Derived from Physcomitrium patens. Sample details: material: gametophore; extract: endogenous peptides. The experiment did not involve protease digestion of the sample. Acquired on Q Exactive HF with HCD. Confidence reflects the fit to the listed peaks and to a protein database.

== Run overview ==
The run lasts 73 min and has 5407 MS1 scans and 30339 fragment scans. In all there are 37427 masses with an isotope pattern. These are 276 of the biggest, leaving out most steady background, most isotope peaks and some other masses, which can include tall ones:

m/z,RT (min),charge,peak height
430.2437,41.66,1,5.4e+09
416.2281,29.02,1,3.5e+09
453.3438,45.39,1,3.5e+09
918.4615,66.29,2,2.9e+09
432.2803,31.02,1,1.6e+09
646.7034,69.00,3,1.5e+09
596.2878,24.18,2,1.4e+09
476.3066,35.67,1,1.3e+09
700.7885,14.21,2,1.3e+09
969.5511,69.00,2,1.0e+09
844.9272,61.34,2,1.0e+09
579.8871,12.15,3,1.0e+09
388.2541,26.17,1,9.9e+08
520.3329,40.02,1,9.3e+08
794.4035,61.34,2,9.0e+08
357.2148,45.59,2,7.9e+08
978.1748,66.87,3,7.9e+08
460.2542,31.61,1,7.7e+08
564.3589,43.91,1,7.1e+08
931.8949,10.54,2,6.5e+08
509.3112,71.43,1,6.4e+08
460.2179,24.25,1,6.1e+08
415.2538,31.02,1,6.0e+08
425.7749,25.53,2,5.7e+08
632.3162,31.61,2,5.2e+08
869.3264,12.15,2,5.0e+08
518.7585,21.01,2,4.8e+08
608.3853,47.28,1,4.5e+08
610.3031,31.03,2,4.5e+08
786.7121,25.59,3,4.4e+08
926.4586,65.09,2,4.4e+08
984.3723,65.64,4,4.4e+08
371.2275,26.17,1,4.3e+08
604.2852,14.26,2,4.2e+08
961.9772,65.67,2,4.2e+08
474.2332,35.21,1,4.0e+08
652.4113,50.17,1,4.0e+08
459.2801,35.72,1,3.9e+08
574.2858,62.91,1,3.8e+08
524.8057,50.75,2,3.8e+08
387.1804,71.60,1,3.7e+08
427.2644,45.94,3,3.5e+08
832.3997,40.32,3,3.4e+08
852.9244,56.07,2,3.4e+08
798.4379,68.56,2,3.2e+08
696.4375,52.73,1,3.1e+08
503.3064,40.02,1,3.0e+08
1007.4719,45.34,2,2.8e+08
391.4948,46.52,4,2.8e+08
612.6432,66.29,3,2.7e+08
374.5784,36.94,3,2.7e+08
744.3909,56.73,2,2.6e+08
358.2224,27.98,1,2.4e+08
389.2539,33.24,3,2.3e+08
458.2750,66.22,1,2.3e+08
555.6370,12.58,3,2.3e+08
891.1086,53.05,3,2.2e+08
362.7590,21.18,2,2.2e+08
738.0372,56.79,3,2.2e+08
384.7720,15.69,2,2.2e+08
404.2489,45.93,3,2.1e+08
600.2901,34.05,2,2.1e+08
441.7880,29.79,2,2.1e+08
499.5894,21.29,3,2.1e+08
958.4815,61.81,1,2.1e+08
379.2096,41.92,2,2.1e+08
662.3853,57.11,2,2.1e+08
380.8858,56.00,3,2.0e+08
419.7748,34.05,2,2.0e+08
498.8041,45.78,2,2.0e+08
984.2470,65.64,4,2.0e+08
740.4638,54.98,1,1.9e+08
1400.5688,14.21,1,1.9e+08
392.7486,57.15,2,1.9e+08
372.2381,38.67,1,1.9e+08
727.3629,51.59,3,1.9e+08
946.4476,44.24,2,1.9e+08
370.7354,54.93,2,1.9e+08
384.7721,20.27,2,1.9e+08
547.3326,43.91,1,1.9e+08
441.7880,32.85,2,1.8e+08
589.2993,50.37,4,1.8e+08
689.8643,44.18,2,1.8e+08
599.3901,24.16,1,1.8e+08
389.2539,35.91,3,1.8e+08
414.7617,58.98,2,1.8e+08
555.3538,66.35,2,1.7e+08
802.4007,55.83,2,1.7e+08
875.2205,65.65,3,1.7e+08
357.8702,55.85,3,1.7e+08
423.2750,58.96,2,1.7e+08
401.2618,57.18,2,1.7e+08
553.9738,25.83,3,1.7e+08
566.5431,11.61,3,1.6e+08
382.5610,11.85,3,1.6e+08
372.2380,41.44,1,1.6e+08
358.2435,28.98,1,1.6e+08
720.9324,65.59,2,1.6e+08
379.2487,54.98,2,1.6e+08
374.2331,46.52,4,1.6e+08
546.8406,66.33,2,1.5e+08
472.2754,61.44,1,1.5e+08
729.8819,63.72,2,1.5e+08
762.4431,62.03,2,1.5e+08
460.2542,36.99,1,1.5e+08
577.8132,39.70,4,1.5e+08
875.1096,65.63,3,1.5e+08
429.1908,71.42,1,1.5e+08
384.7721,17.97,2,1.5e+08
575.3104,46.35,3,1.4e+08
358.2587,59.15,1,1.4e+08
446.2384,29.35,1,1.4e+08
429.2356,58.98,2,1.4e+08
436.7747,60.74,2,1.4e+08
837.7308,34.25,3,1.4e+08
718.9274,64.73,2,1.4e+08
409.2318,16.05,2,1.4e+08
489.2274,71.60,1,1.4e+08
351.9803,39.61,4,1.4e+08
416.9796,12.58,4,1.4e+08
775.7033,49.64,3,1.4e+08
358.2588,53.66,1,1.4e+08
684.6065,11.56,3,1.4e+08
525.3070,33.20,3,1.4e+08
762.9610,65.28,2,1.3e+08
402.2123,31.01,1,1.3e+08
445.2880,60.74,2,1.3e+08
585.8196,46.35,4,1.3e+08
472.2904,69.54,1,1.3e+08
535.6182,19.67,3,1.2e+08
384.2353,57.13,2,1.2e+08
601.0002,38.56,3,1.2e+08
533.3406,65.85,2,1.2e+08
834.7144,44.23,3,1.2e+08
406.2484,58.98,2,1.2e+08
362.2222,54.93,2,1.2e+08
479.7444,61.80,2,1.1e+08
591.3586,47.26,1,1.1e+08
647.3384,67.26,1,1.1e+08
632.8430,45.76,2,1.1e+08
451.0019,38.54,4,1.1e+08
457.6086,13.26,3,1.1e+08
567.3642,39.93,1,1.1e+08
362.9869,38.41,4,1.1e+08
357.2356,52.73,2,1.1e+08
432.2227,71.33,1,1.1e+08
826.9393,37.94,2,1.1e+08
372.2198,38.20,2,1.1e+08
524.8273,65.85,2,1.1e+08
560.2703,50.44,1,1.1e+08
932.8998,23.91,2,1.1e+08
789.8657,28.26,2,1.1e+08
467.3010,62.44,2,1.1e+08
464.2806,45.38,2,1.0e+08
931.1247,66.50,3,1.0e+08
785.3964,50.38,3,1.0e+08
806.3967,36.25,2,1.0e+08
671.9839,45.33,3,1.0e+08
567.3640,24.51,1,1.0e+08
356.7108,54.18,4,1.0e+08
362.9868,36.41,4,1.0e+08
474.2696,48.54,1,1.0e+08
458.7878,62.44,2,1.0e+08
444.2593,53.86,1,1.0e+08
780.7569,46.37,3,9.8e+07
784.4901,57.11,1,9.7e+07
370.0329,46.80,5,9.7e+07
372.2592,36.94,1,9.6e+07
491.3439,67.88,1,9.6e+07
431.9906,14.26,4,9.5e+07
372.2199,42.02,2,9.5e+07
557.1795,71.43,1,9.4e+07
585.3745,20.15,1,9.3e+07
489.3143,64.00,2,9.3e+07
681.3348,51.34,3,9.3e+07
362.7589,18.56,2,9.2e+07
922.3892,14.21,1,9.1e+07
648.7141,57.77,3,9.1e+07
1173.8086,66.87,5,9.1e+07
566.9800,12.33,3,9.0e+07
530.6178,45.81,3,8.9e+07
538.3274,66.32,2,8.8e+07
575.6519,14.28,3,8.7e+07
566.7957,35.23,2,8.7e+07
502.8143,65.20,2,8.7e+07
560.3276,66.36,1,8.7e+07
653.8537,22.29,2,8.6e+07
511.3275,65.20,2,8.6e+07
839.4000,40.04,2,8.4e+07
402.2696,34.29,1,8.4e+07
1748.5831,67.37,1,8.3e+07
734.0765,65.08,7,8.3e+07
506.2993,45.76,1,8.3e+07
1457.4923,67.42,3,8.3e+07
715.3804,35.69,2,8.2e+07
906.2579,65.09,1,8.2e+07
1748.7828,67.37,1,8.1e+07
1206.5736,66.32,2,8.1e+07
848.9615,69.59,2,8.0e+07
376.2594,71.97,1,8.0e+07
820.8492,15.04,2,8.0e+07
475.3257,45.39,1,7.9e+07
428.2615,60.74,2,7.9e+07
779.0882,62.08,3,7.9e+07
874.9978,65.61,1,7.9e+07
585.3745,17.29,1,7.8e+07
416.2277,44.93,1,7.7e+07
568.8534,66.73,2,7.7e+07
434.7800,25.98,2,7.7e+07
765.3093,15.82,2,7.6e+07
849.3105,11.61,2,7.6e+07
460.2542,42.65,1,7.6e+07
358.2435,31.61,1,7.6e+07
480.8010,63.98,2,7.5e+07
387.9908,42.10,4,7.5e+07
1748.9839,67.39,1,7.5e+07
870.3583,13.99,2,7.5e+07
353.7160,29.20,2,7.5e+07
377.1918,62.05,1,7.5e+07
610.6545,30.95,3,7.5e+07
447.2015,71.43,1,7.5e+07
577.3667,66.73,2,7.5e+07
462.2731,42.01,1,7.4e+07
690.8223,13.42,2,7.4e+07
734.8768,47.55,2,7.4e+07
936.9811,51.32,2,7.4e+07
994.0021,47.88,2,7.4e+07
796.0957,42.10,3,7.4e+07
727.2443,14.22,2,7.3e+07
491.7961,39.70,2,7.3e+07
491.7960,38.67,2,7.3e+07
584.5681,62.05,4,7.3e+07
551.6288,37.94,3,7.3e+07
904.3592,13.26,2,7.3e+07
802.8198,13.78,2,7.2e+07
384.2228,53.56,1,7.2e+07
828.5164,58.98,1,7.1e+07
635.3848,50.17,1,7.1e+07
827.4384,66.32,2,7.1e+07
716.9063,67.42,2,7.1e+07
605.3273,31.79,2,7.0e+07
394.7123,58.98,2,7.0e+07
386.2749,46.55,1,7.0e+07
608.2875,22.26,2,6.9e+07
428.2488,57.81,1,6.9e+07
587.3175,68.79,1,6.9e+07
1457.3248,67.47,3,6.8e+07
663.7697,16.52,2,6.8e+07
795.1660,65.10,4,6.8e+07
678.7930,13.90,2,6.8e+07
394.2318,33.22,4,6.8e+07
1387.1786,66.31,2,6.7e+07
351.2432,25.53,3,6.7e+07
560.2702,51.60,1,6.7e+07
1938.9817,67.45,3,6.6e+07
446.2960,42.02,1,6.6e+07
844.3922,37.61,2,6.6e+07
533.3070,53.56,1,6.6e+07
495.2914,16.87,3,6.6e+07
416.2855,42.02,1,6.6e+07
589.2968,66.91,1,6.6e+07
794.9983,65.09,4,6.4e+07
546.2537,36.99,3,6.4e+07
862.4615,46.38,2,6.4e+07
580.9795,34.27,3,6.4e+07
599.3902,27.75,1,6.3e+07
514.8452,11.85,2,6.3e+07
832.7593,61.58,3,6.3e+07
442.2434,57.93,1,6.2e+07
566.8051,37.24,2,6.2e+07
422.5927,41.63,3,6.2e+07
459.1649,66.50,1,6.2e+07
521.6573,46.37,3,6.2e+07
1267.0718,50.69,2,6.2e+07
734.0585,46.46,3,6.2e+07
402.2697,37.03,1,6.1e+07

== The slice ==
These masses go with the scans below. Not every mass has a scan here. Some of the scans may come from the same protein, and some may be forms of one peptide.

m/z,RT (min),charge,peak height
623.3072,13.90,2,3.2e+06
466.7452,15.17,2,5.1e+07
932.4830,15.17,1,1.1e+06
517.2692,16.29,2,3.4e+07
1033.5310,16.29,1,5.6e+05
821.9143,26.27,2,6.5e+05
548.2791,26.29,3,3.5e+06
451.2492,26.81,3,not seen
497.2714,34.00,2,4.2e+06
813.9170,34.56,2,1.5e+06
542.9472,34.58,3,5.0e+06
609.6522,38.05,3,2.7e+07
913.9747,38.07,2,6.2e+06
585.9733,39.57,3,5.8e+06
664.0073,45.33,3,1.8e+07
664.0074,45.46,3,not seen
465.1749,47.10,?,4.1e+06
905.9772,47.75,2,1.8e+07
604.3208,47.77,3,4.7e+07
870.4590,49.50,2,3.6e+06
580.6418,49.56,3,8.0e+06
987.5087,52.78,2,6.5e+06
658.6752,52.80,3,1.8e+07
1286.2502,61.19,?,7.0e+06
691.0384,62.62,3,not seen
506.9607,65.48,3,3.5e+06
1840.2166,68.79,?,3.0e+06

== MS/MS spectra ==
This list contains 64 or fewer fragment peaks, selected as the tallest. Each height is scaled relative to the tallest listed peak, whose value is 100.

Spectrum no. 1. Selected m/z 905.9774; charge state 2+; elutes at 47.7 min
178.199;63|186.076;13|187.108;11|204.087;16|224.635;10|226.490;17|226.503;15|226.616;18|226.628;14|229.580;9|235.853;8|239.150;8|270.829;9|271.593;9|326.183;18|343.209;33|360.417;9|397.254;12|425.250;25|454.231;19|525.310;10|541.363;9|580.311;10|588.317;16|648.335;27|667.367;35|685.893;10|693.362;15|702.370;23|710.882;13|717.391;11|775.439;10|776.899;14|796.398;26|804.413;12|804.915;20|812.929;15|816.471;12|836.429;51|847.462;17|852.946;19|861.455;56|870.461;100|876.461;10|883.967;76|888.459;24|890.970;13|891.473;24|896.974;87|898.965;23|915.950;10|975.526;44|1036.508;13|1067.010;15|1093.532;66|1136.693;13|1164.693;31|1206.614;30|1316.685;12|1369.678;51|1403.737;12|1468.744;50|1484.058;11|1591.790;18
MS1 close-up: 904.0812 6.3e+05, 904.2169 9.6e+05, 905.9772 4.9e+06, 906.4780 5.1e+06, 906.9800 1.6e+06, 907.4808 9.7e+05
Call: SVRVYLGAETTRSMGLA
Estimated probability: 99%
From: Photosystem I iron-sulfur center (psaC, Q6YXQ2)
Peak assignments: 187.108 b2+, 326.183 b3-NH3+, 343.209 b3+, 425.250 b4-NH3+, 580.311 b11-H2O++, 588.317 b5-NH3+, 667.367 b12++, 702.370 b13-NH3++, 710.882 b13++, 775.439 b7+, 796.398 b15-NH3++, 804.413 y15-NH3++, 804.915 b15++, 812.929 y15++, 836.429 y8+, 852.946 b16-NH3++, 861.455 b16++, 896.974 p-H2O++, 975.526 b9+, 1036.508 y10+, 1093.532 y11+, 1206.614 y12+, 1316.685 b12-NH3+, 1369.678 y13+, 1403.737 b13-NH3+, 1468.744 y14+, 1591.790 b15-NH3+

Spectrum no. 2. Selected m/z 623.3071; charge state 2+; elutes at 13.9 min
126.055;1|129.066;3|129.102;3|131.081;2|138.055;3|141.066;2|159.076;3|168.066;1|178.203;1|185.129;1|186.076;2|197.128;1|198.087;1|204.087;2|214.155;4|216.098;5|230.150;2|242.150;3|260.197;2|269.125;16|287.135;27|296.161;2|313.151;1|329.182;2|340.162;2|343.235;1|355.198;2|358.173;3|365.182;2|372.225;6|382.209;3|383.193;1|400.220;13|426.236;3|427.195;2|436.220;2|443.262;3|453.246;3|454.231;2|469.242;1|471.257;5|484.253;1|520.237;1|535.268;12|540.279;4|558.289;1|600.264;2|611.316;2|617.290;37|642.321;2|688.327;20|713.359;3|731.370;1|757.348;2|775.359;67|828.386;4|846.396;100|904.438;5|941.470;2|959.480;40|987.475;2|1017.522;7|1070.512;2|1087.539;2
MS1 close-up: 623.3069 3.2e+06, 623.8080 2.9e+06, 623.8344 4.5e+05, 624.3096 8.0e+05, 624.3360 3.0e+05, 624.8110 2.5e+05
Call: ASQIASAPRTED
Estimated probability: 99%
From: Photosystem I iron-sulfur center (psaC, Q6YXQ2)
Peak assignments: 131.081 a2+, 141.066 b2-H2O+, 159.076 b2+, 185.129 int(IA), 198.087 int(SQ-H2O), 214.155 int(QI-CO), 216.098 int(SQ), 242.150 int(QI), 269.125 b3-H2O+, 287.135 b3+, 329.182 int(SQI), 372.225 a4+, 382.209 b4-H2O+, 383.193 b4-NH3+, 400.220 b4+, 443.262 a5+, 453.246 b5-H2O+, 454.231 b5-NH3+, 471.257 b5+, 484.253 int(PRTE), 520.237 y4+, 535.268 y10-H2O++, 540.279 b6-H2O+, 558.289 b6+, 600.264 y5-NH3+, 611.316 b7-H2O+, 617.290 y5+, 688.327 y6+, 757.348 y7-H2O+, 775.359 y7+, 828.386 y8-H2O+, 846.396 y8+, 941.470 y9-H2O+, 959.480 y9+, 1070.512 y10-NH3+, 1087.539 y10+

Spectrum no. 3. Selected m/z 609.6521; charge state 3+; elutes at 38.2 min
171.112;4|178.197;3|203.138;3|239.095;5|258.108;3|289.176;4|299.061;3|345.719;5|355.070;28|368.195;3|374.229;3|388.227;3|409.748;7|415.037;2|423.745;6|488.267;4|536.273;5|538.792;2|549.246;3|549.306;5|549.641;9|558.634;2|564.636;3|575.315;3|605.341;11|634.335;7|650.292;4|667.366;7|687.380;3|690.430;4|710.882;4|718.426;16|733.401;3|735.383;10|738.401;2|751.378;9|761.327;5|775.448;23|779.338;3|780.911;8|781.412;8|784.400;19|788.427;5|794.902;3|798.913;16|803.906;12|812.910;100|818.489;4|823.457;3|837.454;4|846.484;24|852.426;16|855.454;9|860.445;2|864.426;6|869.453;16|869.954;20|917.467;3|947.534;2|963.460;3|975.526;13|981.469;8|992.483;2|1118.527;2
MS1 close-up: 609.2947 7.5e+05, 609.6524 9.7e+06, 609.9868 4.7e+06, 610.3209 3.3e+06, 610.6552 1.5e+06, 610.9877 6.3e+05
Relative to scan 1, the neutral mass is about 15.99 Da heavier. Recurring here: scan 1's b7+, b9+, b12++ and b13++. Moved by the same mass, divided by the ion's charge: that scan's b15++ to 812.910, b16++ to 869.453, y8+ to 852.426.
Call: SVRVYLGAETTRSM[Oxidation]GLA
Estimated probability: 99%
From: Photosystem I iron-sulfur center (psaC, Q6YXQ2)
Peak assignments: 171.112 int(LG), 203.138 y2+, 258.108 int(GAE), 388.227 b7++, 423.745 b8++, 488.267 b9++, 538.792 b10++, 605.341 b5+, 667.366 b12++, 687.380 y7-CH4SO+, 690.430 a6+, 710.882 b13++, 718.426 b6+, 751.378 y7+, 775.448 b7+, 784.400 b14++, 788.427 y8-CH4SO+, 803.906 b15-H2O++, 812.910 b15++, 818.489 a8+, 846.484 b8+, 852.426 y8+, 860.445 b16-H2O++, 869.453 b16++, 869.954 b16++ isotope, 917.467 y9-CH4SO+, 947.534 a9+, 963.460 y9-H2O+, 975.526 b9+, 981.469 y9+

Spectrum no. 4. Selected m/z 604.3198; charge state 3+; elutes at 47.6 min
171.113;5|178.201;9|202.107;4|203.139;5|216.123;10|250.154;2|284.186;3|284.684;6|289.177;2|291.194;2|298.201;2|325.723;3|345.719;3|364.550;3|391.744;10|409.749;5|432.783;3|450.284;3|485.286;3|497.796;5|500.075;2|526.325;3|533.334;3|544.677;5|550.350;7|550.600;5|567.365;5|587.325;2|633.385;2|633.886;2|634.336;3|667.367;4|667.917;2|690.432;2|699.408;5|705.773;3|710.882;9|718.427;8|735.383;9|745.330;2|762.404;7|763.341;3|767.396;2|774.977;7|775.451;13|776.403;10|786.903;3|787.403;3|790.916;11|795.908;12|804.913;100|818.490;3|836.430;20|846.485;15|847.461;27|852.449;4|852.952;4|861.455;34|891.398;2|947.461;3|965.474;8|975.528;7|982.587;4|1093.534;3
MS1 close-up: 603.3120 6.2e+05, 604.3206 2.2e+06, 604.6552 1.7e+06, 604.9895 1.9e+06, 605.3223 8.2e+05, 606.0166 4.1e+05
Same neutral mass as scan 1, at another charge and at about the same time. Recurring here: scan 1's b7+, b9+, b12++, b13++, b15++, b16++, y8+ and y11+.
Call: SVRVYLGAETTRSMGLA
Estimated probability: 99%
From: Photosystem I iron-sulfur center (psaC, Q6YXQ2)
Peak assignments: 171.113 int(LG), 203.139 y2+, 587.325 b5-H2O+, 634.336 y6+, 667.367 b12++, 690.432 a6+, 710.882 b13++, 718.427 b6+, 735.383 y7+, 767.396 b14-H2O++, 775.451 b7+, 776.403 b14++, 795.908 b15-H2O++, 804.913 b15++, 818.490 a8+, 836.430 y8+, 846.485 b8+, 852.449 b16-H2O++, 852.952 b16-H2O++ isotope, 861.455 b16++, 947.461 y9-H2O+, 965.474 y9+, 975.528 b9+, 1093.534 y11+

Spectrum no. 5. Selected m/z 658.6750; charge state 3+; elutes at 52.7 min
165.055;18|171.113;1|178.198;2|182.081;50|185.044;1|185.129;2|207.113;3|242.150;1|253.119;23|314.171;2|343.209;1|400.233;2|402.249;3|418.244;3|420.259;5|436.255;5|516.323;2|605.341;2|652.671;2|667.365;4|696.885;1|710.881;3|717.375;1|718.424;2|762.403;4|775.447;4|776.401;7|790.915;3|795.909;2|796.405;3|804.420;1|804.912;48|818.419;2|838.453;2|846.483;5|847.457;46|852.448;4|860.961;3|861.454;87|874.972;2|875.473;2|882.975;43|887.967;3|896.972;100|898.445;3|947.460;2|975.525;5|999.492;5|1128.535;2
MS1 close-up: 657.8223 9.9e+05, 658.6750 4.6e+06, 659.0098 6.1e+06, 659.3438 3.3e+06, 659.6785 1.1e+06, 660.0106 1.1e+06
Against scan 1, the neutral mass is about 163.06 Da heavier. Shared peaks include scan 1's b3+, b7+, b9+, b12++, b13++, b15++ and b16++. Shifted by that mass: that scan's y8+ to 999.492 (y9+ here).
Call: SVRVYLGAETTRSMGLAY
Estimated probability: 99%
From: Photosystem I iron-sulfur center (psaC, Q6YXQ2)
Peak assignments: 171.113 int(LG), 182.081 y1+, 185.129 int(LA), 242.150 int(LGA), 253.119 y2+, 343.209 b3+, 605.341 b5+, 652.671 p-H2O+++, 667.365 b12++, 710.881 b13++, 718.424 b6+, 775.447 b7+, 776.401 b14++, 795.909 b15-H2O++, 796.405 b15-NH3++, 804.912 b15++, 846.483 b8+, 852.448 b16-H2O++, 861.454 b16++, 887.967 b17-H2O++, 896.972 b17++, 898.445 y8+, 975.525 b9+, 999.492 y9+, 1128.535 y10+

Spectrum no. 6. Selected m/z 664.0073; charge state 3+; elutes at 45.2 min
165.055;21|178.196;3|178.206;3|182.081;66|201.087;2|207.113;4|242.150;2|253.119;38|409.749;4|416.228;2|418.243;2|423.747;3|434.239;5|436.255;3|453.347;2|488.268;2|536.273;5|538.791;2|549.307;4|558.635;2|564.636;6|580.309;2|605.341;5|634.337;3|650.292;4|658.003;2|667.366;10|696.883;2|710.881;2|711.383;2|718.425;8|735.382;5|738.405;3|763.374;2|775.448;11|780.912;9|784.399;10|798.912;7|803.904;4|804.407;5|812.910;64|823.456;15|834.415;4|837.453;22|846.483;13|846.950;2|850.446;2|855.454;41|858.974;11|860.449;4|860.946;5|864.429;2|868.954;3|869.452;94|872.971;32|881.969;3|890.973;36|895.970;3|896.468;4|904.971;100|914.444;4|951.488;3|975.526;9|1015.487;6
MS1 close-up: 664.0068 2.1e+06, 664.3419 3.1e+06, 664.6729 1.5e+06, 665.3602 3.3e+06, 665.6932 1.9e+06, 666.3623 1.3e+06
Compared with scan 5, the neutral mass is about 16.00 Da heavier. Shared peaks include that scan's b6+, b7+, b8+, b9+, b12++, b13++, y1+ and y2+. Moved by the same mass, divided by the ion's charge: that scan's b14++ to 784.399, b15++ to 812.910, b16++ to 869.452, b17++ to 904.971, y8+ to 914.444.
Call: SVRVYLGAETTRSM[Oxidation]GLAY
Estimated probability: 99%
From: Photosystem I iron-sulfur center (psaC, Q6YXQ2)
Peak assignments: 182.081 y1+, 201.087 int(AE), 242.150 int(LGA), 253.119 y2+, 423.747 b8++, 488.268 b9++, 538.791 b10++, 580.309 b11-H2O++, 605.341 b5+, 658.003 p-H2O+++, 667.366 b12++, 710.881 b13++, 711.383 b13++ isotope, 718.425 b6+, 775.448 b7+, 784.399 b14++, 803.904 b15-H2O++, 804.407 b15-H2O++ isotope, 812.910 b15++, 846.483 b8+, 850.446 y8-CH4SO+, 860.449 b16-H2O++, 860.946 b16-NH3++, 869.452 b16++, 895.970 b17-H2O++, 896.468 b17-H2O++ isotope, 904.971 b17++, 914.444 y8+, 951.488 y9-CH4SO+, 975.526 b9+, 1015.487 y9+

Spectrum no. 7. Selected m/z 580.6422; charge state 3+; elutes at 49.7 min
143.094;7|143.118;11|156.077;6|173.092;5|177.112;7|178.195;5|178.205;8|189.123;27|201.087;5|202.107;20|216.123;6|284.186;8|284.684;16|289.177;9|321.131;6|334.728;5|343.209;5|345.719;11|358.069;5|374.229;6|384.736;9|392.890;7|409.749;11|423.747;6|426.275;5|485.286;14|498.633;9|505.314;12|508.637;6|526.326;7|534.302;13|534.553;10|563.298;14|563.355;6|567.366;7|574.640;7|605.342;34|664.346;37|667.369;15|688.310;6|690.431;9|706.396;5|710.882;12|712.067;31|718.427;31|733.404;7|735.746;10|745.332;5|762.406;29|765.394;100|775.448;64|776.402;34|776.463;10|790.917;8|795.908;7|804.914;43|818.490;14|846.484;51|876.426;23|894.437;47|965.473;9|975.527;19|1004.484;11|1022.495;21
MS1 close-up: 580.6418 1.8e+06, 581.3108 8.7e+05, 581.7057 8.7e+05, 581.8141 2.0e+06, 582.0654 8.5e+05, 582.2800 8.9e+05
Compared with scan 4, the neutral mass is about 71.03 Da lighter. The peaks in common include scan 4's b6+, b7+, b8+, b9+, b12++, b13++, b14++ and b15++. Shifted by that mass: scan 4's y6+ to 563.298 (y5+ here), y7+ to 664.346 (y6+ here), y8+ to 765.394 (y7+ here), y9+ to 894.437 (y8+ here), y11+ to 1022.495 (y10+ here).
Call: SVRVYLGAETTRSMGL
Estimated probability: 99%
From: Photosystem I iron-sulfur center (psaC, Q6YXQ2)
Peak assignments: 173.092 int(AE-CO), 189.123 y2+, 201.087 int(AE), 343.209 b3+, 423.747 b8++, 563.298 y5+, 574.640 p-H2O+++, 605.342 b5+, 664.346 y6+, 667.369 b12++, 690.431 a6+, 710.882 b13++, 718.427 b6+, 765.394 y7+, 775.448 b7+, 776.402 b14++, 795.908 b15-H2O++, 804.914 b15++, 818.490 a8+, 846.484 b8+, 876.426 y8-H2O+, 894.437 y8+, 965.473 y9+, 975.527 b9+, 1004.484 y10-H2O+, 1022.495 y10+

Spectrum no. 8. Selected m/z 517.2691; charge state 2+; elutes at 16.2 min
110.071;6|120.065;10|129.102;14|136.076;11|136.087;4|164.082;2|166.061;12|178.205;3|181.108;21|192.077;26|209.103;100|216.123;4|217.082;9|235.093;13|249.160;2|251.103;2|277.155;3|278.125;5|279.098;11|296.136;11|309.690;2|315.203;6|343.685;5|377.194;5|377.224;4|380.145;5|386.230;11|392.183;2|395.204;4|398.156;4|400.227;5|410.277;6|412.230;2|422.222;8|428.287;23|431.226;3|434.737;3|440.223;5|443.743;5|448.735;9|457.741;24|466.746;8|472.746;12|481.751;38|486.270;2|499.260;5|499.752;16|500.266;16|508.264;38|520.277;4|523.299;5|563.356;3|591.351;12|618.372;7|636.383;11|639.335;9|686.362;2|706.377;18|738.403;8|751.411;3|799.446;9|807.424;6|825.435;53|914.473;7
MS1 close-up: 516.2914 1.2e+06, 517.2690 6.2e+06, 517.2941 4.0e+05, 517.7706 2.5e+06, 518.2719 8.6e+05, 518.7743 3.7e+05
Call: AHSVKIYDT
Estimated probability: 99%
From: Photosystem I iron-sulfur center (psaC, Q6YXQ2)
Peak assignments: 110.071 immonium H, 120.065 y1+, 136.076 immonium Y, 181.108 a2+, 209.103 b2+, 217.082 y2-H2O+, 235.093 y2+, 249.160 int(IY-CO), 251.103 int(YD-CO), 277.155 int(IY), 278.125 b3-H2O+, 279.098 int(YD), 296.136 b3+, 309.690 b6-H2O++, 315.203 int(SVK), 377.194 b4-H2O+, 380.145 y3-H2O+, 392.183 int(IYD), 395.204 b4+, 398.156 y3+, 400.227 b7++, 428.287 int(SVKI), 448.735 b8-H2O++, 457.741 b8++, 472.746 y8-H2O++, 481.751 y8++, 508.264 p-H2O++, 520.277 int(KIYD), 523.299 b5+, 618.372 b6-H2O+, 636.383 b6+, 639.335 y5+, 738.403 y6+, 799.446 b7+, 807.424 y7-H2O+, 825.435 y7+, 914.473 b8+

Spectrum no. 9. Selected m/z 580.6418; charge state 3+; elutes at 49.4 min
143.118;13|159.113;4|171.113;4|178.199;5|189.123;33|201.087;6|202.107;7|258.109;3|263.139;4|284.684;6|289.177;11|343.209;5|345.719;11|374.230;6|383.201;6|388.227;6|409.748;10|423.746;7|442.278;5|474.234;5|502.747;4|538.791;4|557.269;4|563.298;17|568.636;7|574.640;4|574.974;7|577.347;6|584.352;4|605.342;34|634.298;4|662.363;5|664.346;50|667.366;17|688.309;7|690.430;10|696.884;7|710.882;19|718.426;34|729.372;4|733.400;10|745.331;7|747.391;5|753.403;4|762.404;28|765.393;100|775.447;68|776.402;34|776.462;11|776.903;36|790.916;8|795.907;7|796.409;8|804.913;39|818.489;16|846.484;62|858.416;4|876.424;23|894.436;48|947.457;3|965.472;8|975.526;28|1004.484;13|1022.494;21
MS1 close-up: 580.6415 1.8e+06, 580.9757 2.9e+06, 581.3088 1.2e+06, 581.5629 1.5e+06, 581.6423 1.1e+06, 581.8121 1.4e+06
Same precursor as scan 7 and at about the same time. The peaks in common include that scan's b15++, y2+, y5+, y6+, y7+, y8+, y9+ and y10+.
Call: SVRVYLGAETTRSMGL
Estimated probability: 99%
From: Photosystem I iron-sulfur center (psaC, Q6YXQ2)
Peak assignments: 159.113 a2+, 171.113 y2-H2O+, 189.123 y2+, 201.087 int(AE), 258.109 int(GAE), 263.139 int(VY), 343.209 b3+, 383.201 y7++, 388.227 b7++, 423.746 b8++, 442.278 b4+, 474.234 y9-H2O++, 502.747 y10-H2O++, 538.791 b10++, 563.298 y5+, 574.640 p-H2O+++, 574.974 p-H2O+++ isotope, 577.347 a5+, 605.342 b5+, 664.346 y6+, 667.366 b12++, 690.430 a6+, 710.882 b13++, 718.426 b6+, 765.393 y7+, 775.447 b7+, 776.402 b14++, 776.903 b14++ isotope, 795.907 b15-H2O++, 796.409 b15-H2O++ isotope, 804.913 b15++, 818.489 a8+, 846.484 b8+, 876.424 y8-H2O+, 894.436 y8+, 947.457 y9-H2O+, 965.472 y9+, 975.526 b9+, 1004.484 y10-H2O+, 1022.494 y10+

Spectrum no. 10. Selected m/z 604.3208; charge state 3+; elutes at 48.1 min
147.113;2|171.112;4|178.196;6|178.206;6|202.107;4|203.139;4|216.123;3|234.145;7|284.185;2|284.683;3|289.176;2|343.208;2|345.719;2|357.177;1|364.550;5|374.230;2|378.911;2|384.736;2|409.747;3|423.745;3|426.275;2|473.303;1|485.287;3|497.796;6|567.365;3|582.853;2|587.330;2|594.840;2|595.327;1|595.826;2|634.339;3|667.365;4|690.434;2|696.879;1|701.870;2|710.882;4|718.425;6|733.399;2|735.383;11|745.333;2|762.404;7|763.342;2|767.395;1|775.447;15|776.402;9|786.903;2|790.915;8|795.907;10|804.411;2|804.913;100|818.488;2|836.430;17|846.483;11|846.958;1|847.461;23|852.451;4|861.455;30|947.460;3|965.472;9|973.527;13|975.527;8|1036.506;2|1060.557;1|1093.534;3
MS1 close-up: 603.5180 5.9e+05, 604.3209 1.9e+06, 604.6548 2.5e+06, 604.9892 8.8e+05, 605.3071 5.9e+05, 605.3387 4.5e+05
Same neutral mass as scan 1, in a different charge state and at about the same time. Recurring here: scan 1's b9+, b12++, b13++, b15++, b16++, y8+, y10+ and y11+.
Call: SVRVYLGAETTRSMGLA
Estimated probability: 99%
From: Photosystem I iron-sulfur center (psaC, Q6YXQ2)
Peak assignments: 171.112 int(LG), 203.139 y2+, 343.208 b3+, 423.745 b8++, 587.330 b5-H2O+, 634.339 y6+, 667.365 b12++, 690.434 a6+, 701.870 b13-H2O++, 710.882 b13++, 718.425 b6+, 735.383 y7+, 767.395 b14-H2O++, 775.447 b7+, 776.402 b14++, 795.907 b15-H2O++, 804.411 y15-NH3++, 804.913 b15++, 818.488 a8+, 836.430 y8+, 846.483 b8+, 852.451 b16-H2O++, 861.455 b16++, 947.460 y9-H2O+, 965.472 y9+, 975.527 b9+, 1036.506 y10+, 1093.534 y11+

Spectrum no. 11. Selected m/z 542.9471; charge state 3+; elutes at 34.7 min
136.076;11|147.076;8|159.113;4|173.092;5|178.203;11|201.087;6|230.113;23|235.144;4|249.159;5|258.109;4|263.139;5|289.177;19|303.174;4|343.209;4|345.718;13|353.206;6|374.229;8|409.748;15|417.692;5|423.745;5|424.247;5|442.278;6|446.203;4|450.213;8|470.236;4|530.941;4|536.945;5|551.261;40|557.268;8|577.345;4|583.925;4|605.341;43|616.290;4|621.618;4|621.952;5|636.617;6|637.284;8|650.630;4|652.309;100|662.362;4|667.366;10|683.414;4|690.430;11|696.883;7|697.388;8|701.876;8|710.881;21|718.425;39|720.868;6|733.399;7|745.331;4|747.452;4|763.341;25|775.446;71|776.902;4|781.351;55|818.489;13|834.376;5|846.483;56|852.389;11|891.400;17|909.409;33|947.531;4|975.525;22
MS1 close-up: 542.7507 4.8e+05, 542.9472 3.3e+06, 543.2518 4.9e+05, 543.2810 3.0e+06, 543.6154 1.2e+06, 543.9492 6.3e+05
Relative to scan 9, this peptide measures about 113.08 Da lighter. Shared peaks include scan 9's b5+, b6+, b7+, b8+, b8++, b9+, b12++ and b13++. Shifted by that mass: scan 9's y5+ to 450.213 (y4+ here), y6+ to 551.261 (y5+ here), y7+ to 652.309 (y6+ here), y8+ to 781.351 (y7+ here), y9+ to 852.389 (y8+ here).
Call: SVRVYLGAETTRSMG
Estimated probability: 99%
From: Photosystem I iron-sulfur center (psaC, Q6YXQ2)
Peak assignments: 136.076 immonium Y, 159.113 a2+, 173.092 int(AE-CO), 201.087 int(AE), 235.144 int(VY-CO), 258.109 int(GAE), 263.139 int(VY), 303.174 b5++, 343.209 b3+, 417.692 y8-H2O++, 423.745 b8++, 424.247 b8++ isotope, 442.278 b4+, 446.203 y9-H2O++, 450.213 y4+, 536.945 p-H2O+++, 551.261 y5+, 577.345 a5+, 605.341 b5+, 652.309 y6+, 667.366 b12++, 690.430 a6+, 701.876 b13-H2O++, 710.881 b13++, 718.425 b6+, 720.868 y13++, 747.452 a7+, 763.341 y7-H2O+, 775.446 b7+, 781.351 y7+, 818.489 a8+, 834.376 y8-H2O+, 846.483 b8+, 852.389 y8+, 891.400 y9-H2O+, 909.409 y9+, 947.531 a9+, 975.525 b9+

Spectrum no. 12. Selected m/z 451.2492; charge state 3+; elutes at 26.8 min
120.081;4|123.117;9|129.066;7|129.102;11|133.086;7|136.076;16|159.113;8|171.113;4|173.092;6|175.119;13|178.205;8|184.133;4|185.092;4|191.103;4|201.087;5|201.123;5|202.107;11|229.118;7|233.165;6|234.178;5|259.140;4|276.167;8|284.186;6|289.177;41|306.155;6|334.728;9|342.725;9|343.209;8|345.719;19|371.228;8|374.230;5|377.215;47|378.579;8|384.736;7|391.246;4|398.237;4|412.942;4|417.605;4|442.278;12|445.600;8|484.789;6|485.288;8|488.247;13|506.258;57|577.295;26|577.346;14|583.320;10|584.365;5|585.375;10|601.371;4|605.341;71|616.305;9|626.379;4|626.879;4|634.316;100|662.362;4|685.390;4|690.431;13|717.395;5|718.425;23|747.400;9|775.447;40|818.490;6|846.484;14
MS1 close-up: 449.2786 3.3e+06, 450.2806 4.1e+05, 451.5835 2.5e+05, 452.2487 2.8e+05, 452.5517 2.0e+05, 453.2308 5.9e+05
Compared with scan 11, this peptide measures about 275.09 Da lighter. The peaks in common include scan 11's b3+, b4+, b5+, b6+, b7+ and b8+. Moved by the same mass: that scan's y4+ to 175.119 (y1+ here), y5+ to 276.167 (y2+ here), y6+ to 377.215 (y3+ here), y7+ to 506.258 (y4+ here), y8+ to 577.295 (y5+ here).
Call: SVRVYLGAETTR
Estimated probability: 99%
From: Photosystem I iron-sulfur center (psaC, Q6YXQ2)
Peak assignments: 129.066 int(GA), 136.076 immonium Y, 159.113 a2+, 171.113 int(LG), 173.092 int(AE-CO), 175.119 y1+, 201.087 int(AE), 259.140 y2-NH3+, 276.167 y2+, 343.209 b3+, 377.215 y3+, 442.278 b4+, 488.247 y4-H2O+, 506.258 y4+, 577.295 y5+, 577.346 a5+, 583.320 y10++, 605.341 b5+, 616.305 y6-H2O+, 634.316 y6+, 690.431 a6+, 718.425 b6+, 747.400 y7+, 775.447 b7+, 818.490 a8+, 846.484 b8+

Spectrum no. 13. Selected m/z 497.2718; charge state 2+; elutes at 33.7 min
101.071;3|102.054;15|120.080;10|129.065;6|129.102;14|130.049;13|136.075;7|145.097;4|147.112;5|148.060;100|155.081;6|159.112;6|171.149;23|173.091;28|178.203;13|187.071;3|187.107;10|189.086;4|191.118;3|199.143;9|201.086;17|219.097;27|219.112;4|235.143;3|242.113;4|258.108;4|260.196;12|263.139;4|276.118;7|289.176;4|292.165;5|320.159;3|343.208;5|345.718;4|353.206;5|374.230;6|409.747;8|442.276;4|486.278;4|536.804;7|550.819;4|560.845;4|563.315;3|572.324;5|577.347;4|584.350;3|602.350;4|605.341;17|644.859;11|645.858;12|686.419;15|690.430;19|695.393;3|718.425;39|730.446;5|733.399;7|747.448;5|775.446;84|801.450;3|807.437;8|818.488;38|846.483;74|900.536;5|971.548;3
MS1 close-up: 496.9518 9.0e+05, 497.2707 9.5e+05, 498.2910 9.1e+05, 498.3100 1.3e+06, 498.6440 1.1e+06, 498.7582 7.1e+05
Against scan 12, the neutral mass is about 358.20 Da lighter. The peaks in common include scan 12's b3+, b4+, b5+, b6+, b7+ and b8+. Moved by the same mass: scan 12's y4+ to 148.060 (y1+ here), y5+ to 219.097 (y2+ here), y6+ to 276.118 (y3+ here).
Call: SVRVYLGAE
Estimated probability: 98%
From: Photosystem I iron-sulfur center (psaC, Q6YXQ2)
Peak assignments: 101.071 int(GA-CO), 102.054 immonium E, 129.065 int(GA), 130.049 y1-H2O+, 136.075 immonium Y, 148.060 y1+, 159.112 a2+, 187.107 b2+, 201.086 y2-H2O+, 219.097 y2+, 235.143 int(VY-CO), 258.108 y3-H2O+, 263.139 int(VY), 276.118 y3+, 343.208 b3+, 442.276 b4+, 577.347 a5+, 605.341 b5+, 690.430 a6+, 718.425 b6+, 747.448 a7+, 775.446 b7+, 807.437 y7+, 818.488 a8+, 846.483 b8+

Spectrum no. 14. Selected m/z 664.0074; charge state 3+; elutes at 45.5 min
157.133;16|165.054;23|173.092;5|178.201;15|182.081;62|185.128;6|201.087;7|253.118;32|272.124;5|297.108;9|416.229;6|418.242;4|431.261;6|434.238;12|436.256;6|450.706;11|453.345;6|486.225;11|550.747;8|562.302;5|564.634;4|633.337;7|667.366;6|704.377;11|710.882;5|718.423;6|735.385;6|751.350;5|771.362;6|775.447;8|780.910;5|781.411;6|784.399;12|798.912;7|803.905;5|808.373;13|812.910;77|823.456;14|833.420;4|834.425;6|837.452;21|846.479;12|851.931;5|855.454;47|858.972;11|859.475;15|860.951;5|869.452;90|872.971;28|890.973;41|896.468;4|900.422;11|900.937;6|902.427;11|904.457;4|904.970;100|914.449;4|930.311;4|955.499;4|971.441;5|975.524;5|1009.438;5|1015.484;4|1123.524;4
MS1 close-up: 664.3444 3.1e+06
Same precursor as scan 6 and at about the same time. Shared peaks include scan 6's b14++, b15++, b16++, b17++, y1+, y2+, y8+ and y9+.
Call: SVRVYLGAETTRSM[Oxidation]GLAY
Estimated probability: 99%
From: Photosystem I iron-sulfur center (psaC, Q6YXQ2)
Peak assignments: 157.133 int(LA-CO), 173.092 int(AE-CO), 182.081 y1+, 185.128 int(LA), 201.087 int(AE), 253.118 y2+, 667.366 b12++, 710.882 b13++, 718.423 b6+, 775.447 b7+, 784.399 b14++, 803.905 b15-H2O++, 812.910 b15++, 846.479 b8+, 869.452 b16++, 904.970 b17++, 914.449 y8+, 975.524 b9+, 1015.484 y9+

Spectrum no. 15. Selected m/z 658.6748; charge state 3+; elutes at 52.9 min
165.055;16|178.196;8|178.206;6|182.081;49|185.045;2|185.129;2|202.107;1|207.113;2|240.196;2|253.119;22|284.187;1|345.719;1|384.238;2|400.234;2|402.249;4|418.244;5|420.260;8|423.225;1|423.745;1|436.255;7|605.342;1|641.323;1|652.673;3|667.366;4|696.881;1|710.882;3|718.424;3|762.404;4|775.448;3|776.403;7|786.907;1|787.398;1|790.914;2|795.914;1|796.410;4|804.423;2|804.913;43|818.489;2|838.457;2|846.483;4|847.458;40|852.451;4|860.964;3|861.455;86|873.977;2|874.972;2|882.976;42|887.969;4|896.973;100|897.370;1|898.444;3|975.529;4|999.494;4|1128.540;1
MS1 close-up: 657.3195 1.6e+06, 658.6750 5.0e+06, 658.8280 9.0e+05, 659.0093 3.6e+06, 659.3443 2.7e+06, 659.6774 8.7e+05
Same precursor as scan 5 and at about the same time. The peaks in common include scan 5's b15++, b16++, b17++, y1+, y2+, y8+, y9+ and y10+.
Call: SVRVYLGAETTRSMGLAY
Estimated probability: 99%
From: Photosystem I iron-sulfur center (psaC, Q6YXQ2)
Peak assignments: 182.081 y1+, 185.129 int(LA), 253.119 y2+, 423.225 y4+, 423.745 b8++, 605.342 b5+, 652.673 p-H2O+++, 667.366 b12++, 710.882 b13++, 718.424 b6+, 775.448 b7+, 776.403 b14++, 795.914 b15-H2O++, 804.913 b15++, 818.489 a8+, 846.483 b8+, 852.451 b16-H2O++, 861.455 b16++, 887.969 b17-H2O++, 896.973 b17++, 898.444 y8+, 975.529 b9+, 999.494 y9+, 1128.540 y10+

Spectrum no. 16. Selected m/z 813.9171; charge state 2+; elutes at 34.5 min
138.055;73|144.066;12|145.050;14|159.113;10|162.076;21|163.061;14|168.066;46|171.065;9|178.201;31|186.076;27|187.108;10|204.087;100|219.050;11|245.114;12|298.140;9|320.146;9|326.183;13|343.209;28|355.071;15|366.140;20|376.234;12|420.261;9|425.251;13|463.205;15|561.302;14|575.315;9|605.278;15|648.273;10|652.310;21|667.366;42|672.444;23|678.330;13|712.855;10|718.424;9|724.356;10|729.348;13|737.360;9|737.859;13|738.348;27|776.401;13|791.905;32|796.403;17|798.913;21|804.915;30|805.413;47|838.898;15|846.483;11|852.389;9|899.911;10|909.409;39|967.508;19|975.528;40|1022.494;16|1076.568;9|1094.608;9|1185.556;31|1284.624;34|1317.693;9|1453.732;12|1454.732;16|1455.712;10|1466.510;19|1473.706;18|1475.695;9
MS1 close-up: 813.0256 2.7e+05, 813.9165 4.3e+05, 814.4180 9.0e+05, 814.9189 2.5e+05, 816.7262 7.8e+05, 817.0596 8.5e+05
The same neutral mass as scan 11, in a different charge state and at about the same time. The peaks in common include that scan's b3+, b6+, b8+, b9+, b12++, y6+, y8+ and y9+.
Call: SVRVYLGAETTRSMG
Estimated probability: 99%
From: Photosystem I iron-sulfur center (psaC, Q6YXQ2)
Peak assignments: 159.113 a2+, 187.108 b2+, 326.183 b3-NH3+, 343.209 b3+, 425.251 b4-NH3+, 652.310 y6+, 667.366 b12++, 718.424 b6+, 776.401 b14++, 804.915 p-H2O++, 805.413 p-H2O++ isotope, 846.483 b8+, 852.389 y8+, 909.409 y9+, 975.528 b9+, 1022.494 y10+, 1076.568 b10+, 1185.556 y11+, 1284.624 y12+

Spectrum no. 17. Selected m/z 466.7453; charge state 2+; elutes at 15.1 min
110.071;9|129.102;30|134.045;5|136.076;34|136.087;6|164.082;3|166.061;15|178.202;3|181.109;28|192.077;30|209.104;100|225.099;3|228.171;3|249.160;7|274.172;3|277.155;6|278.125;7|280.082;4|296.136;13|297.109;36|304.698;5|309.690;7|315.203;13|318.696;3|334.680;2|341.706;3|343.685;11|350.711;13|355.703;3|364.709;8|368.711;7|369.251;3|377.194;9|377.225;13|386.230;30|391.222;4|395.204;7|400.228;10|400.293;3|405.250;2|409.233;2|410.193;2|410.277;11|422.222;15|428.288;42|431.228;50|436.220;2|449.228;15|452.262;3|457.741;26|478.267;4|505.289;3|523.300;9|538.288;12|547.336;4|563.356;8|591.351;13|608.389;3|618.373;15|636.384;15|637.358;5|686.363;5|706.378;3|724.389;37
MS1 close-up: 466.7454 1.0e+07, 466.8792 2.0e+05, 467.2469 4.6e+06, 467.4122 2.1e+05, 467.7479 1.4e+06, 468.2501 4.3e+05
Relative to scan 8, this peptide measures about 101.05 Da lighter. Recurring here: scan 8's b2+, b3+, b4+, b5+, b6+ and b7++. Moved by the same mass: scan 8's y2+ to 134.045 (y1+ here), y3+ to 297.109 (y2+ here), y5+ to 538.288 (y4+ here), y6+ to 637.358 (y5+ here), y7+ to 724.389 (y6+ here).
Call: AHSVKIYD
Estimated probability: 99%
From: Photosystem I iron-sulfur center (psaC, Q6YXQ2)
Peak assignments: 110.071 immonium H, 134.045 y1+, 136.076 immonium Y, 181.109 a2+, 209.104 b2+, 225.099 int(HS), 228.171 int(VK), 249.160 int(IY-CO), 277.155 int(IY), 278.125 b3-H2O+, 296.136 b3+, 297.109 y2+, 309.690 b6-H2O++, 315.203 int(SVK), 318.696 b6++, 377.194 b4-H2O+, 391.222 b7-H2O++, 395.204 b4+, 400.228 b7++, 405.250 int(KIY), 410.193 y3+, 422.222 y7-H2O++, 428.288 int(SVKI), 431.228 y7++, 452.262 int(HSVK), 457.741 p-H2O++, 505.289 b5-H2O+, 523.300 b5+, 538.288 y4+, 608.389 a6+, 618.373 b6-H2O+, 636.384 b6+, 637.358 y5+, 706.378 y6-H2O+, 724.389 y6+

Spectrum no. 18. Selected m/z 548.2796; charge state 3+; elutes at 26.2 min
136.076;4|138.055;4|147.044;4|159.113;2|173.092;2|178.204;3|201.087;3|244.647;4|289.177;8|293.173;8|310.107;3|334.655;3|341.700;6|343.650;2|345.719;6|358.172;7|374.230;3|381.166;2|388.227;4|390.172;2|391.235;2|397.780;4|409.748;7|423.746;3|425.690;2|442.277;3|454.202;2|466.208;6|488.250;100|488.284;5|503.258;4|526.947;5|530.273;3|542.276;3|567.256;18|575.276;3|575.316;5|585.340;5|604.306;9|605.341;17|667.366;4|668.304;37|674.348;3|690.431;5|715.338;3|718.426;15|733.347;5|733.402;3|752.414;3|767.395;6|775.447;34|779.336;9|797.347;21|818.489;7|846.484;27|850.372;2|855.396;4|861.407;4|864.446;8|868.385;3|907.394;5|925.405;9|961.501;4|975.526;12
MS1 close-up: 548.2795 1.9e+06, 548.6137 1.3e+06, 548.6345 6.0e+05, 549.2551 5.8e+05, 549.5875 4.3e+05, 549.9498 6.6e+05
Relative to scan 16, the neutral mass is about 16.00 Da heavier. The peaks in common include scan 16's b6+, b8+, b9+ and b12++. Shifted by that mass: scan 16's y6+ to 668.304, y8+ to 868.385, y9+ to 925.405.
Call: SVRVYLGAETTRSM[Oxidation]G
Estimated probability: 99%
From: Photosystem I iron-sulfur center (psaC, Q6YXQ2)
Peak assignments: 136.076 immonium Y, 159.113 a2+, 173.092 int(AE-CO), 201.087 int(AE), 310.107 y3+, 334.655 y6++, 388.227 b7++, 390.172 y7-H2O++, 423.746 b8++, 425.690 y8-H2O++, 442.277 b4+, 454.202 y9-H2O++, 466.208 y4+, 488.250 int(ETTR), 503.258 y5-CH4SO+, 526.947 p-CH4SO+++, 530.273 b10-NH3++, 542.276 p-H2O+++, 567.256 y5+, 604.306 y6-CH4SO+, 605.341 b5+, 667.366 b12++, 668.304 y6+, 690.431 a6+, 718.426 b6+, 733.347 y7-CH4SO+, 775.447 b7+, 779.336 y7-H2O+, 797.347 y7+, 818.489 a8+, 846.484 b8+, 850.372 y8-H2O+, 861.407 y9-CH4SO+, 868.385 y8+, 907.394 y9-H2O+, 925.405 y9+, 975.526 b9+

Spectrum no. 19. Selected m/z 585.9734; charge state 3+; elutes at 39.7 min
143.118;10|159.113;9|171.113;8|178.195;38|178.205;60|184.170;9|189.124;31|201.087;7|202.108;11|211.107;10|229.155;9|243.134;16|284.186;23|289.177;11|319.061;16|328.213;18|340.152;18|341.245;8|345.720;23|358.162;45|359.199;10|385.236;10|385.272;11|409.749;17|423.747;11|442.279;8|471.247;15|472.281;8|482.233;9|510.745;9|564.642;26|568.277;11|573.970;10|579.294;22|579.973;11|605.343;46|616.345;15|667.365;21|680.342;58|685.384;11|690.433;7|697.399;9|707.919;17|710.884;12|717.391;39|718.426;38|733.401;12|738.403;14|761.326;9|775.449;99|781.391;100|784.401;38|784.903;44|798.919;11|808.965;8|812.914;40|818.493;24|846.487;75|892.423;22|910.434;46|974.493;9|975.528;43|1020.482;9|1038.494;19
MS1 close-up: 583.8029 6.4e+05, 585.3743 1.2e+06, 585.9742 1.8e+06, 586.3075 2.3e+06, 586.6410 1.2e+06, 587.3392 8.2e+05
Against scan 7, this peptide measures about 15.99 Da heavier. The peaks in common include scan 7's b6+, b7+, b8+, b8++, b9+, b12++, b13++ and y2+. Moved by the same mass, divided by the ion's charge: scan 7's b14++ to 784.401, b15++ to 812.914, y5+ to 579.294, y6+ to 680.342, y7+ to 781.391.
Call: SVRVYLGAETTRSM[Oxidation]GL
Estimated probability: 99%
From: Photosystem I iron-sulfur center (psaC, Q6YXQ2)
Peak assignments: 159.113 a2+, 171.113 y2-H2O+, 189.124 y2+, 201.087 int(AE), 423.747 b8++, 442.279 b4+, 482.233 y9-H2O++, 510.745 y10-H2O++, 564.642 p-CH4SO+++, 579.294 y5+, 579.973 p-H2O+++, 605.343 b5+, 616.345 y6-CH4SO+, 667.365 b12++, 680.342 y6+, 690.433 a6+, 710.884 b13++, 717.391 y7-CH4SO+, 718.426 b6+, 775.449 b7+, 781.391 y7+, 784.401 b14++, 784.903 b14++ isotope, 812.914 b15++, 818.493 a8+, 846.487 b8+, 892.423 y8-H2O+, 910.434 y8+, 974.493 y10-CH4SO+, 975.528 b9+, 1020.482 y10-H2O+, 1038.494 y10+

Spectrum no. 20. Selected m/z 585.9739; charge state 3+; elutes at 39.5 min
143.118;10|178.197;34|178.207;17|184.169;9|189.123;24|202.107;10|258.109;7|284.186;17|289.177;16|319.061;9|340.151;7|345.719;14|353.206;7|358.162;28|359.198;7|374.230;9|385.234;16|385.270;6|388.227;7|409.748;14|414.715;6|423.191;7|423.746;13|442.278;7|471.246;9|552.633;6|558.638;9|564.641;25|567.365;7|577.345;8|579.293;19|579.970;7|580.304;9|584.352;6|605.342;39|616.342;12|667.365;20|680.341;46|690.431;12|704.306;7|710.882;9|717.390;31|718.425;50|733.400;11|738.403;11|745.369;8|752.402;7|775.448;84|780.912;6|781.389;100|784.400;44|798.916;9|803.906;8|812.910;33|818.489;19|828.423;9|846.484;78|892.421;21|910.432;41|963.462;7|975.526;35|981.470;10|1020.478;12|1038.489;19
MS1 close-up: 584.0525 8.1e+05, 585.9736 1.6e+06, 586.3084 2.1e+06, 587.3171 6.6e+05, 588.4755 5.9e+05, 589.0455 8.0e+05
Same precursor as scan 19 and at about the same time. Shared peaks include that scan's b14++, b15++, y2+, y5+, y6+, y7+, y8+ and y10+.
Call: SVRVYLGAETTRSM[Oxidation]GL
Estimated probability: 99%
From: Photosystem I iron-sulfur center (psaC, Q6YXQ2)
Peak assignments: 189.123 y2+, 258.109 int(GAE), 388.227 b7++, 423.191 y4+, 423.746 b8++, 442.278 b4+, 564.641 p-CH4SO+++, 577.345 a5+, 579.293 y5+, 579.970 p-H2O+++, 580.304 p-NH3+++, 605.342 b5+, 616.342 y6-CH4SO+, 667.365 b12++, 680.341 y6+, 690.431 a6+, 710.882 b13++, 717.390 y7-CH4SO+, 718.425 b6+, 775.448 b7+, 781.389 y7+, 784.400 b14++, 803.906 b15-H2O++, 812.910 b15++, 818.489 a8+, 846.484 b8+, 892.421 y8-H2O+, 910.432 y8+, 963.462 y9-H2O+, 975.526 b9+, 981.470 y9+, 1020.478 y10-H2O+, 1038.489 y10+

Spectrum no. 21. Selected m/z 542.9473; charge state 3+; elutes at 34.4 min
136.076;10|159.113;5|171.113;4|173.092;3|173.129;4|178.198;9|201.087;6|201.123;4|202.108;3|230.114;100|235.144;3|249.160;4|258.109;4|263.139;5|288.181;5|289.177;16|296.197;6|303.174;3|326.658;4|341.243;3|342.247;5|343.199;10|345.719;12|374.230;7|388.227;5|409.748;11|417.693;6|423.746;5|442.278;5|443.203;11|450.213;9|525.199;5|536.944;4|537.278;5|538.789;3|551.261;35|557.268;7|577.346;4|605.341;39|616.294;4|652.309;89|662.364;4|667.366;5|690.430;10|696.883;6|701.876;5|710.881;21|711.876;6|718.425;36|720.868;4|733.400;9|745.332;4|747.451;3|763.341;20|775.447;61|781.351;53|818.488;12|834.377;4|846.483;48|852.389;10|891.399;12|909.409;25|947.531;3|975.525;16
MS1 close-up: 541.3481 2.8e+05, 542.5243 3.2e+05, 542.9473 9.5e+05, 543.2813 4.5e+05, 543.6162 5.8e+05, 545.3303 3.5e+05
The same neutral mass as scan 16, in a different charge state and at about the same time. Shared peaks include that scan's b6+, b8+, b9+, b12++, y6+, y8+ and y9+.
Call: SVRVYLGAETTRSMG
Estimated probability: 99%
From: Photosystem I iron-sulfur center (psaC, Q6YXQ2)
Peak assignments: 136.076 immonium Y, 159.113 a2+, 171.113 int(LG), 173.092 int(AE-CO), 201.087 int(AE), 235.144 int(VY-CO), 258.109 int(GAE), 263.139 int(VY), 303.174 b5++, 326.658 y6++, 388.227 b7++, 417.693 y8-H2O++, 423.746 b8++, 442.278 b4+, 450.213 y4+, 536.944 p-H2O+++, 537.278 p-H2O+++ isotope, 538.789 b10++, 551.261 y5+, 577.346 a5+, 605.341 b5+, 652.309 y6+, 667.366 b12++, 690.430 a6+, 701.876 b13-H2O++, 710.881 b13++, 718.425 b6+, 720.868 y13++, 747.451 a7+, 763.341 y7-H2O+, 775.447 b7+, 781.351 y7+, 818.488 a8+, 834.377 y8-H2O+, 846.483 b8+, 852.389 y8+, 891.399 y9-H2O+, 909.409 y9+, 947.531 a9+, 975.525 b9+

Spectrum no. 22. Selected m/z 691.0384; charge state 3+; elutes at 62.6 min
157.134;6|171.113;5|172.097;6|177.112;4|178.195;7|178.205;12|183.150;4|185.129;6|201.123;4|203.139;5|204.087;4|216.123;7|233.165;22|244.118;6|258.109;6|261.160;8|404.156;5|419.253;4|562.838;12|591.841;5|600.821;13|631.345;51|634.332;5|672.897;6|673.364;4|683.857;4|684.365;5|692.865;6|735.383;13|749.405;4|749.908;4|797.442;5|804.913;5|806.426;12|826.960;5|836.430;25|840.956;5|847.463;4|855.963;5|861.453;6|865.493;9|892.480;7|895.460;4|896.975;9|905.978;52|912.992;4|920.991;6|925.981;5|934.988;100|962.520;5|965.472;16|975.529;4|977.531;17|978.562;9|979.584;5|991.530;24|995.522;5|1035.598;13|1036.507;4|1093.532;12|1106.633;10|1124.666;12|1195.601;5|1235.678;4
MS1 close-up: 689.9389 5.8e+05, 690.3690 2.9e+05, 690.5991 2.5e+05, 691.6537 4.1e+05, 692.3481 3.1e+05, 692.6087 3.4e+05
Relative to scan 10, this peptide measures about 260.15 Da heavier. The peaks in common include scan 10's y2+, y6+, y7+, y8+, y9+, y10+ and y11+. Shifted by that mass, divided by the ion's charge: that scan's b7+ to 1035.598 (b9+ here), b8+ to 1106.633 (b10+ here), b9+ to 1235.678 (b11+ here), b12++ to 797.442 (b14++ here), b13++ to 840.956 (b15++ here).
Call: FLSVRVYLGAETTRSMGLA
Estimated probability: 99%
From: Photosystem I iron-sulfur center (psaC, Q6YXQ2)
Peak assignments: 171.113 int(LG), 185.129 y2-H2O+, 201.123 int(LS), 203.139 y2+, 233.165 a2+, 258.109 int(GAE), 261.160 b2+, 634.332 y6+, 735.383 y7+, 797.442 b14++, 836.430 y8+, 840.956 b15++, 865.493 b7+, 896.975 y17-H2O++, 905.978 y17++, 925.981 b17-H2O++, 934.988 b17++, 962.520 y18++, 965.472 y9+, 991.530 b18++, 1035.598 b9+, 1036.507 y10+, 1093.532 y11+, 1106.633 b10+, 1235.678 b11+

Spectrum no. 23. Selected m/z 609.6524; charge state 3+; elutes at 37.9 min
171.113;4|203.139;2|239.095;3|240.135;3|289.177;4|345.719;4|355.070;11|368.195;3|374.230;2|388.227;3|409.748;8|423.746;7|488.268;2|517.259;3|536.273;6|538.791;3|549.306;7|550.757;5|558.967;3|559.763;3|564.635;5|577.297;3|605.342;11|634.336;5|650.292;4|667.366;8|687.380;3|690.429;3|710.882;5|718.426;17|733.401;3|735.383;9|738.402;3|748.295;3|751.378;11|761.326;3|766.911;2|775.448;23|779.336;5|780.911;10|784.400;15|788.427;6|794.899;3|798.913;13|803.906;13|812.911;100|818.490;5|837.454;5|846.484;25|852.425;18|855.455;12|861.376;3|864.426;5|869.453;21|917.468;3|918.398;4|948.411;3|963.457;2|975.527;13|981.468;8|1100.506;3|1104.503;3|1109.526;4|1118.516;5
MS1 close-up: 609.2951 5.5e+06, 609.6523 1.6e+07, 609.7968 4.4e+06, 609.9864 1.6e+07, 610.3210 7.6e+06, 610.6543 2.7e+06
Same precursor as scan 3 and at about the same time. Recurring here: scan 3's b13++, b14++, b15++, b16++, y2+, y7+, y8+ and y9+.
Call: SVRVYLGAETTRSM[Oxidation]GLA
Estimated probability: 99%
From: Photosystem I iron-sulfur center (psaC, Q6YXQ2)
Peak assignments: 171.113 int(LG), 203.139 y2+, 388.227 b7++, 423.746 b8++, 488.268 b9++, 538.791 b10++, 605.342 b5+, 667.366 b12++, 687.380 y7-CH4SO+, 690.429 a6+, 710.882 b13++, 718.426 b6+, 751.378 y7+, 775.448 b7+, 784.400 b14++, 788.427 y8-CH4SO+, 803.906 b15-H2O++, 812.911 b15++, 818.490 a8+, 846.484 b8+, 852.425 y8+, 869.453 b16++, 917.468 y9-CH4SO+, 963.457 y9-H2O+, 975.527 b9+, 981.468 y9+, 1109.526 y11+

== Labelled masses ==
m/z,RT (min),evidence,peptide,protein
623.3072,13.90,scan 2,ASQIASAPRTED,psaC
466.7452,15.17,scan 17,AHSVKIYD,psaC
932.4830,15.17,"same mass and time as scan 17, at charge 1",AHSVKIYD,psaC
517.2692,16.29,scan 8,AHSVKIYDT,psaC
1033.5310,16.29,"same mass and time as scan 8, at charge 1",AHSVKIYDT,psaC
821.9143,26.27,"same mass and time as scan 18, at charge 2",SVRVYLGAETTRSM[Oxidation]G,psaC
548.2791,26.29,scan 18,SVRVYLGAETTRSM[Oxidation]G,psaC
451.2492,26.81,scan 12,SVRVYLGAETTR,psaC
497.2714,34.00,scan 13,SVRVYLGAE,psaC
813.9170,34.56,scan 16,SVRVYLGAETTRSMG,psaC
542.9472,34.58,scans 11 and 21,SVRVYLGAETTRSMG,psaC
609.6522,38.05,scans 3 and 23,SVRVYLGAETTRSM[Oxidation]GLA,psaC
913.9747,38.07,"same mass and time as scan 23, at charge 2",SVRVYLGAETTRSM[Oxidation]GLA,psaC
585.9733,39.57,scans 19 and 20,SVRVYLGAETTRSM[Oxidation]GL,psaC
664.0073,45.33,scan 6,SVRVYLGAETTRSM[Oxidation]GLAY,psaC
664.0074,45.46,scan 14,SVRVYLGAETTRSM[Oxidation]GLAY,psaC
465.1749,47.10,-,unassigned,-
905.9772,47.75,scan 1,SVRVYLGAETTRSMGLA,psaC
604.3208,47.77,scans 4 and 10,SVRVYLGAETTRSMGLA,psaC
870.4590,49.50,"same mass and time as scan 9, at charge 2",SVRVYLGAETTRSMGL,psaC
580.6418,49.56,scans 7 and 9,SVRVYLGAETTRSMGL,psaC
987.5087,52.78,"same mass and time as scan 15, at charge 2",SVRVYLGAETTRSMGLAY,psaC
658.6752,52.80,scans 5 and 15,SVRVYLGAETTRSMGLAY,psaC
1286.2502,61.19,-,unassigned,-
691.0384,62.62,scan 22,FLSVRVYLGAETTRSMGLA,psaC
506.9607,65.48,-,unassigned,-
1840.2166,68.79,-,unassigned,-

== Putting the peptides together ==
- Scans 1, 2, 3, 4, 5, 6, 7, 8, 9, 10, 11, 12, 13, 14, 15, 16, 17, 18, 19, 20, 21, 22 and 23: 10 peptides of Photosystem I iron-sulfur center (psaC, Q6YXQ2). These scans cover residues 2-10, 36-47 and 62-81 of its 81 residues.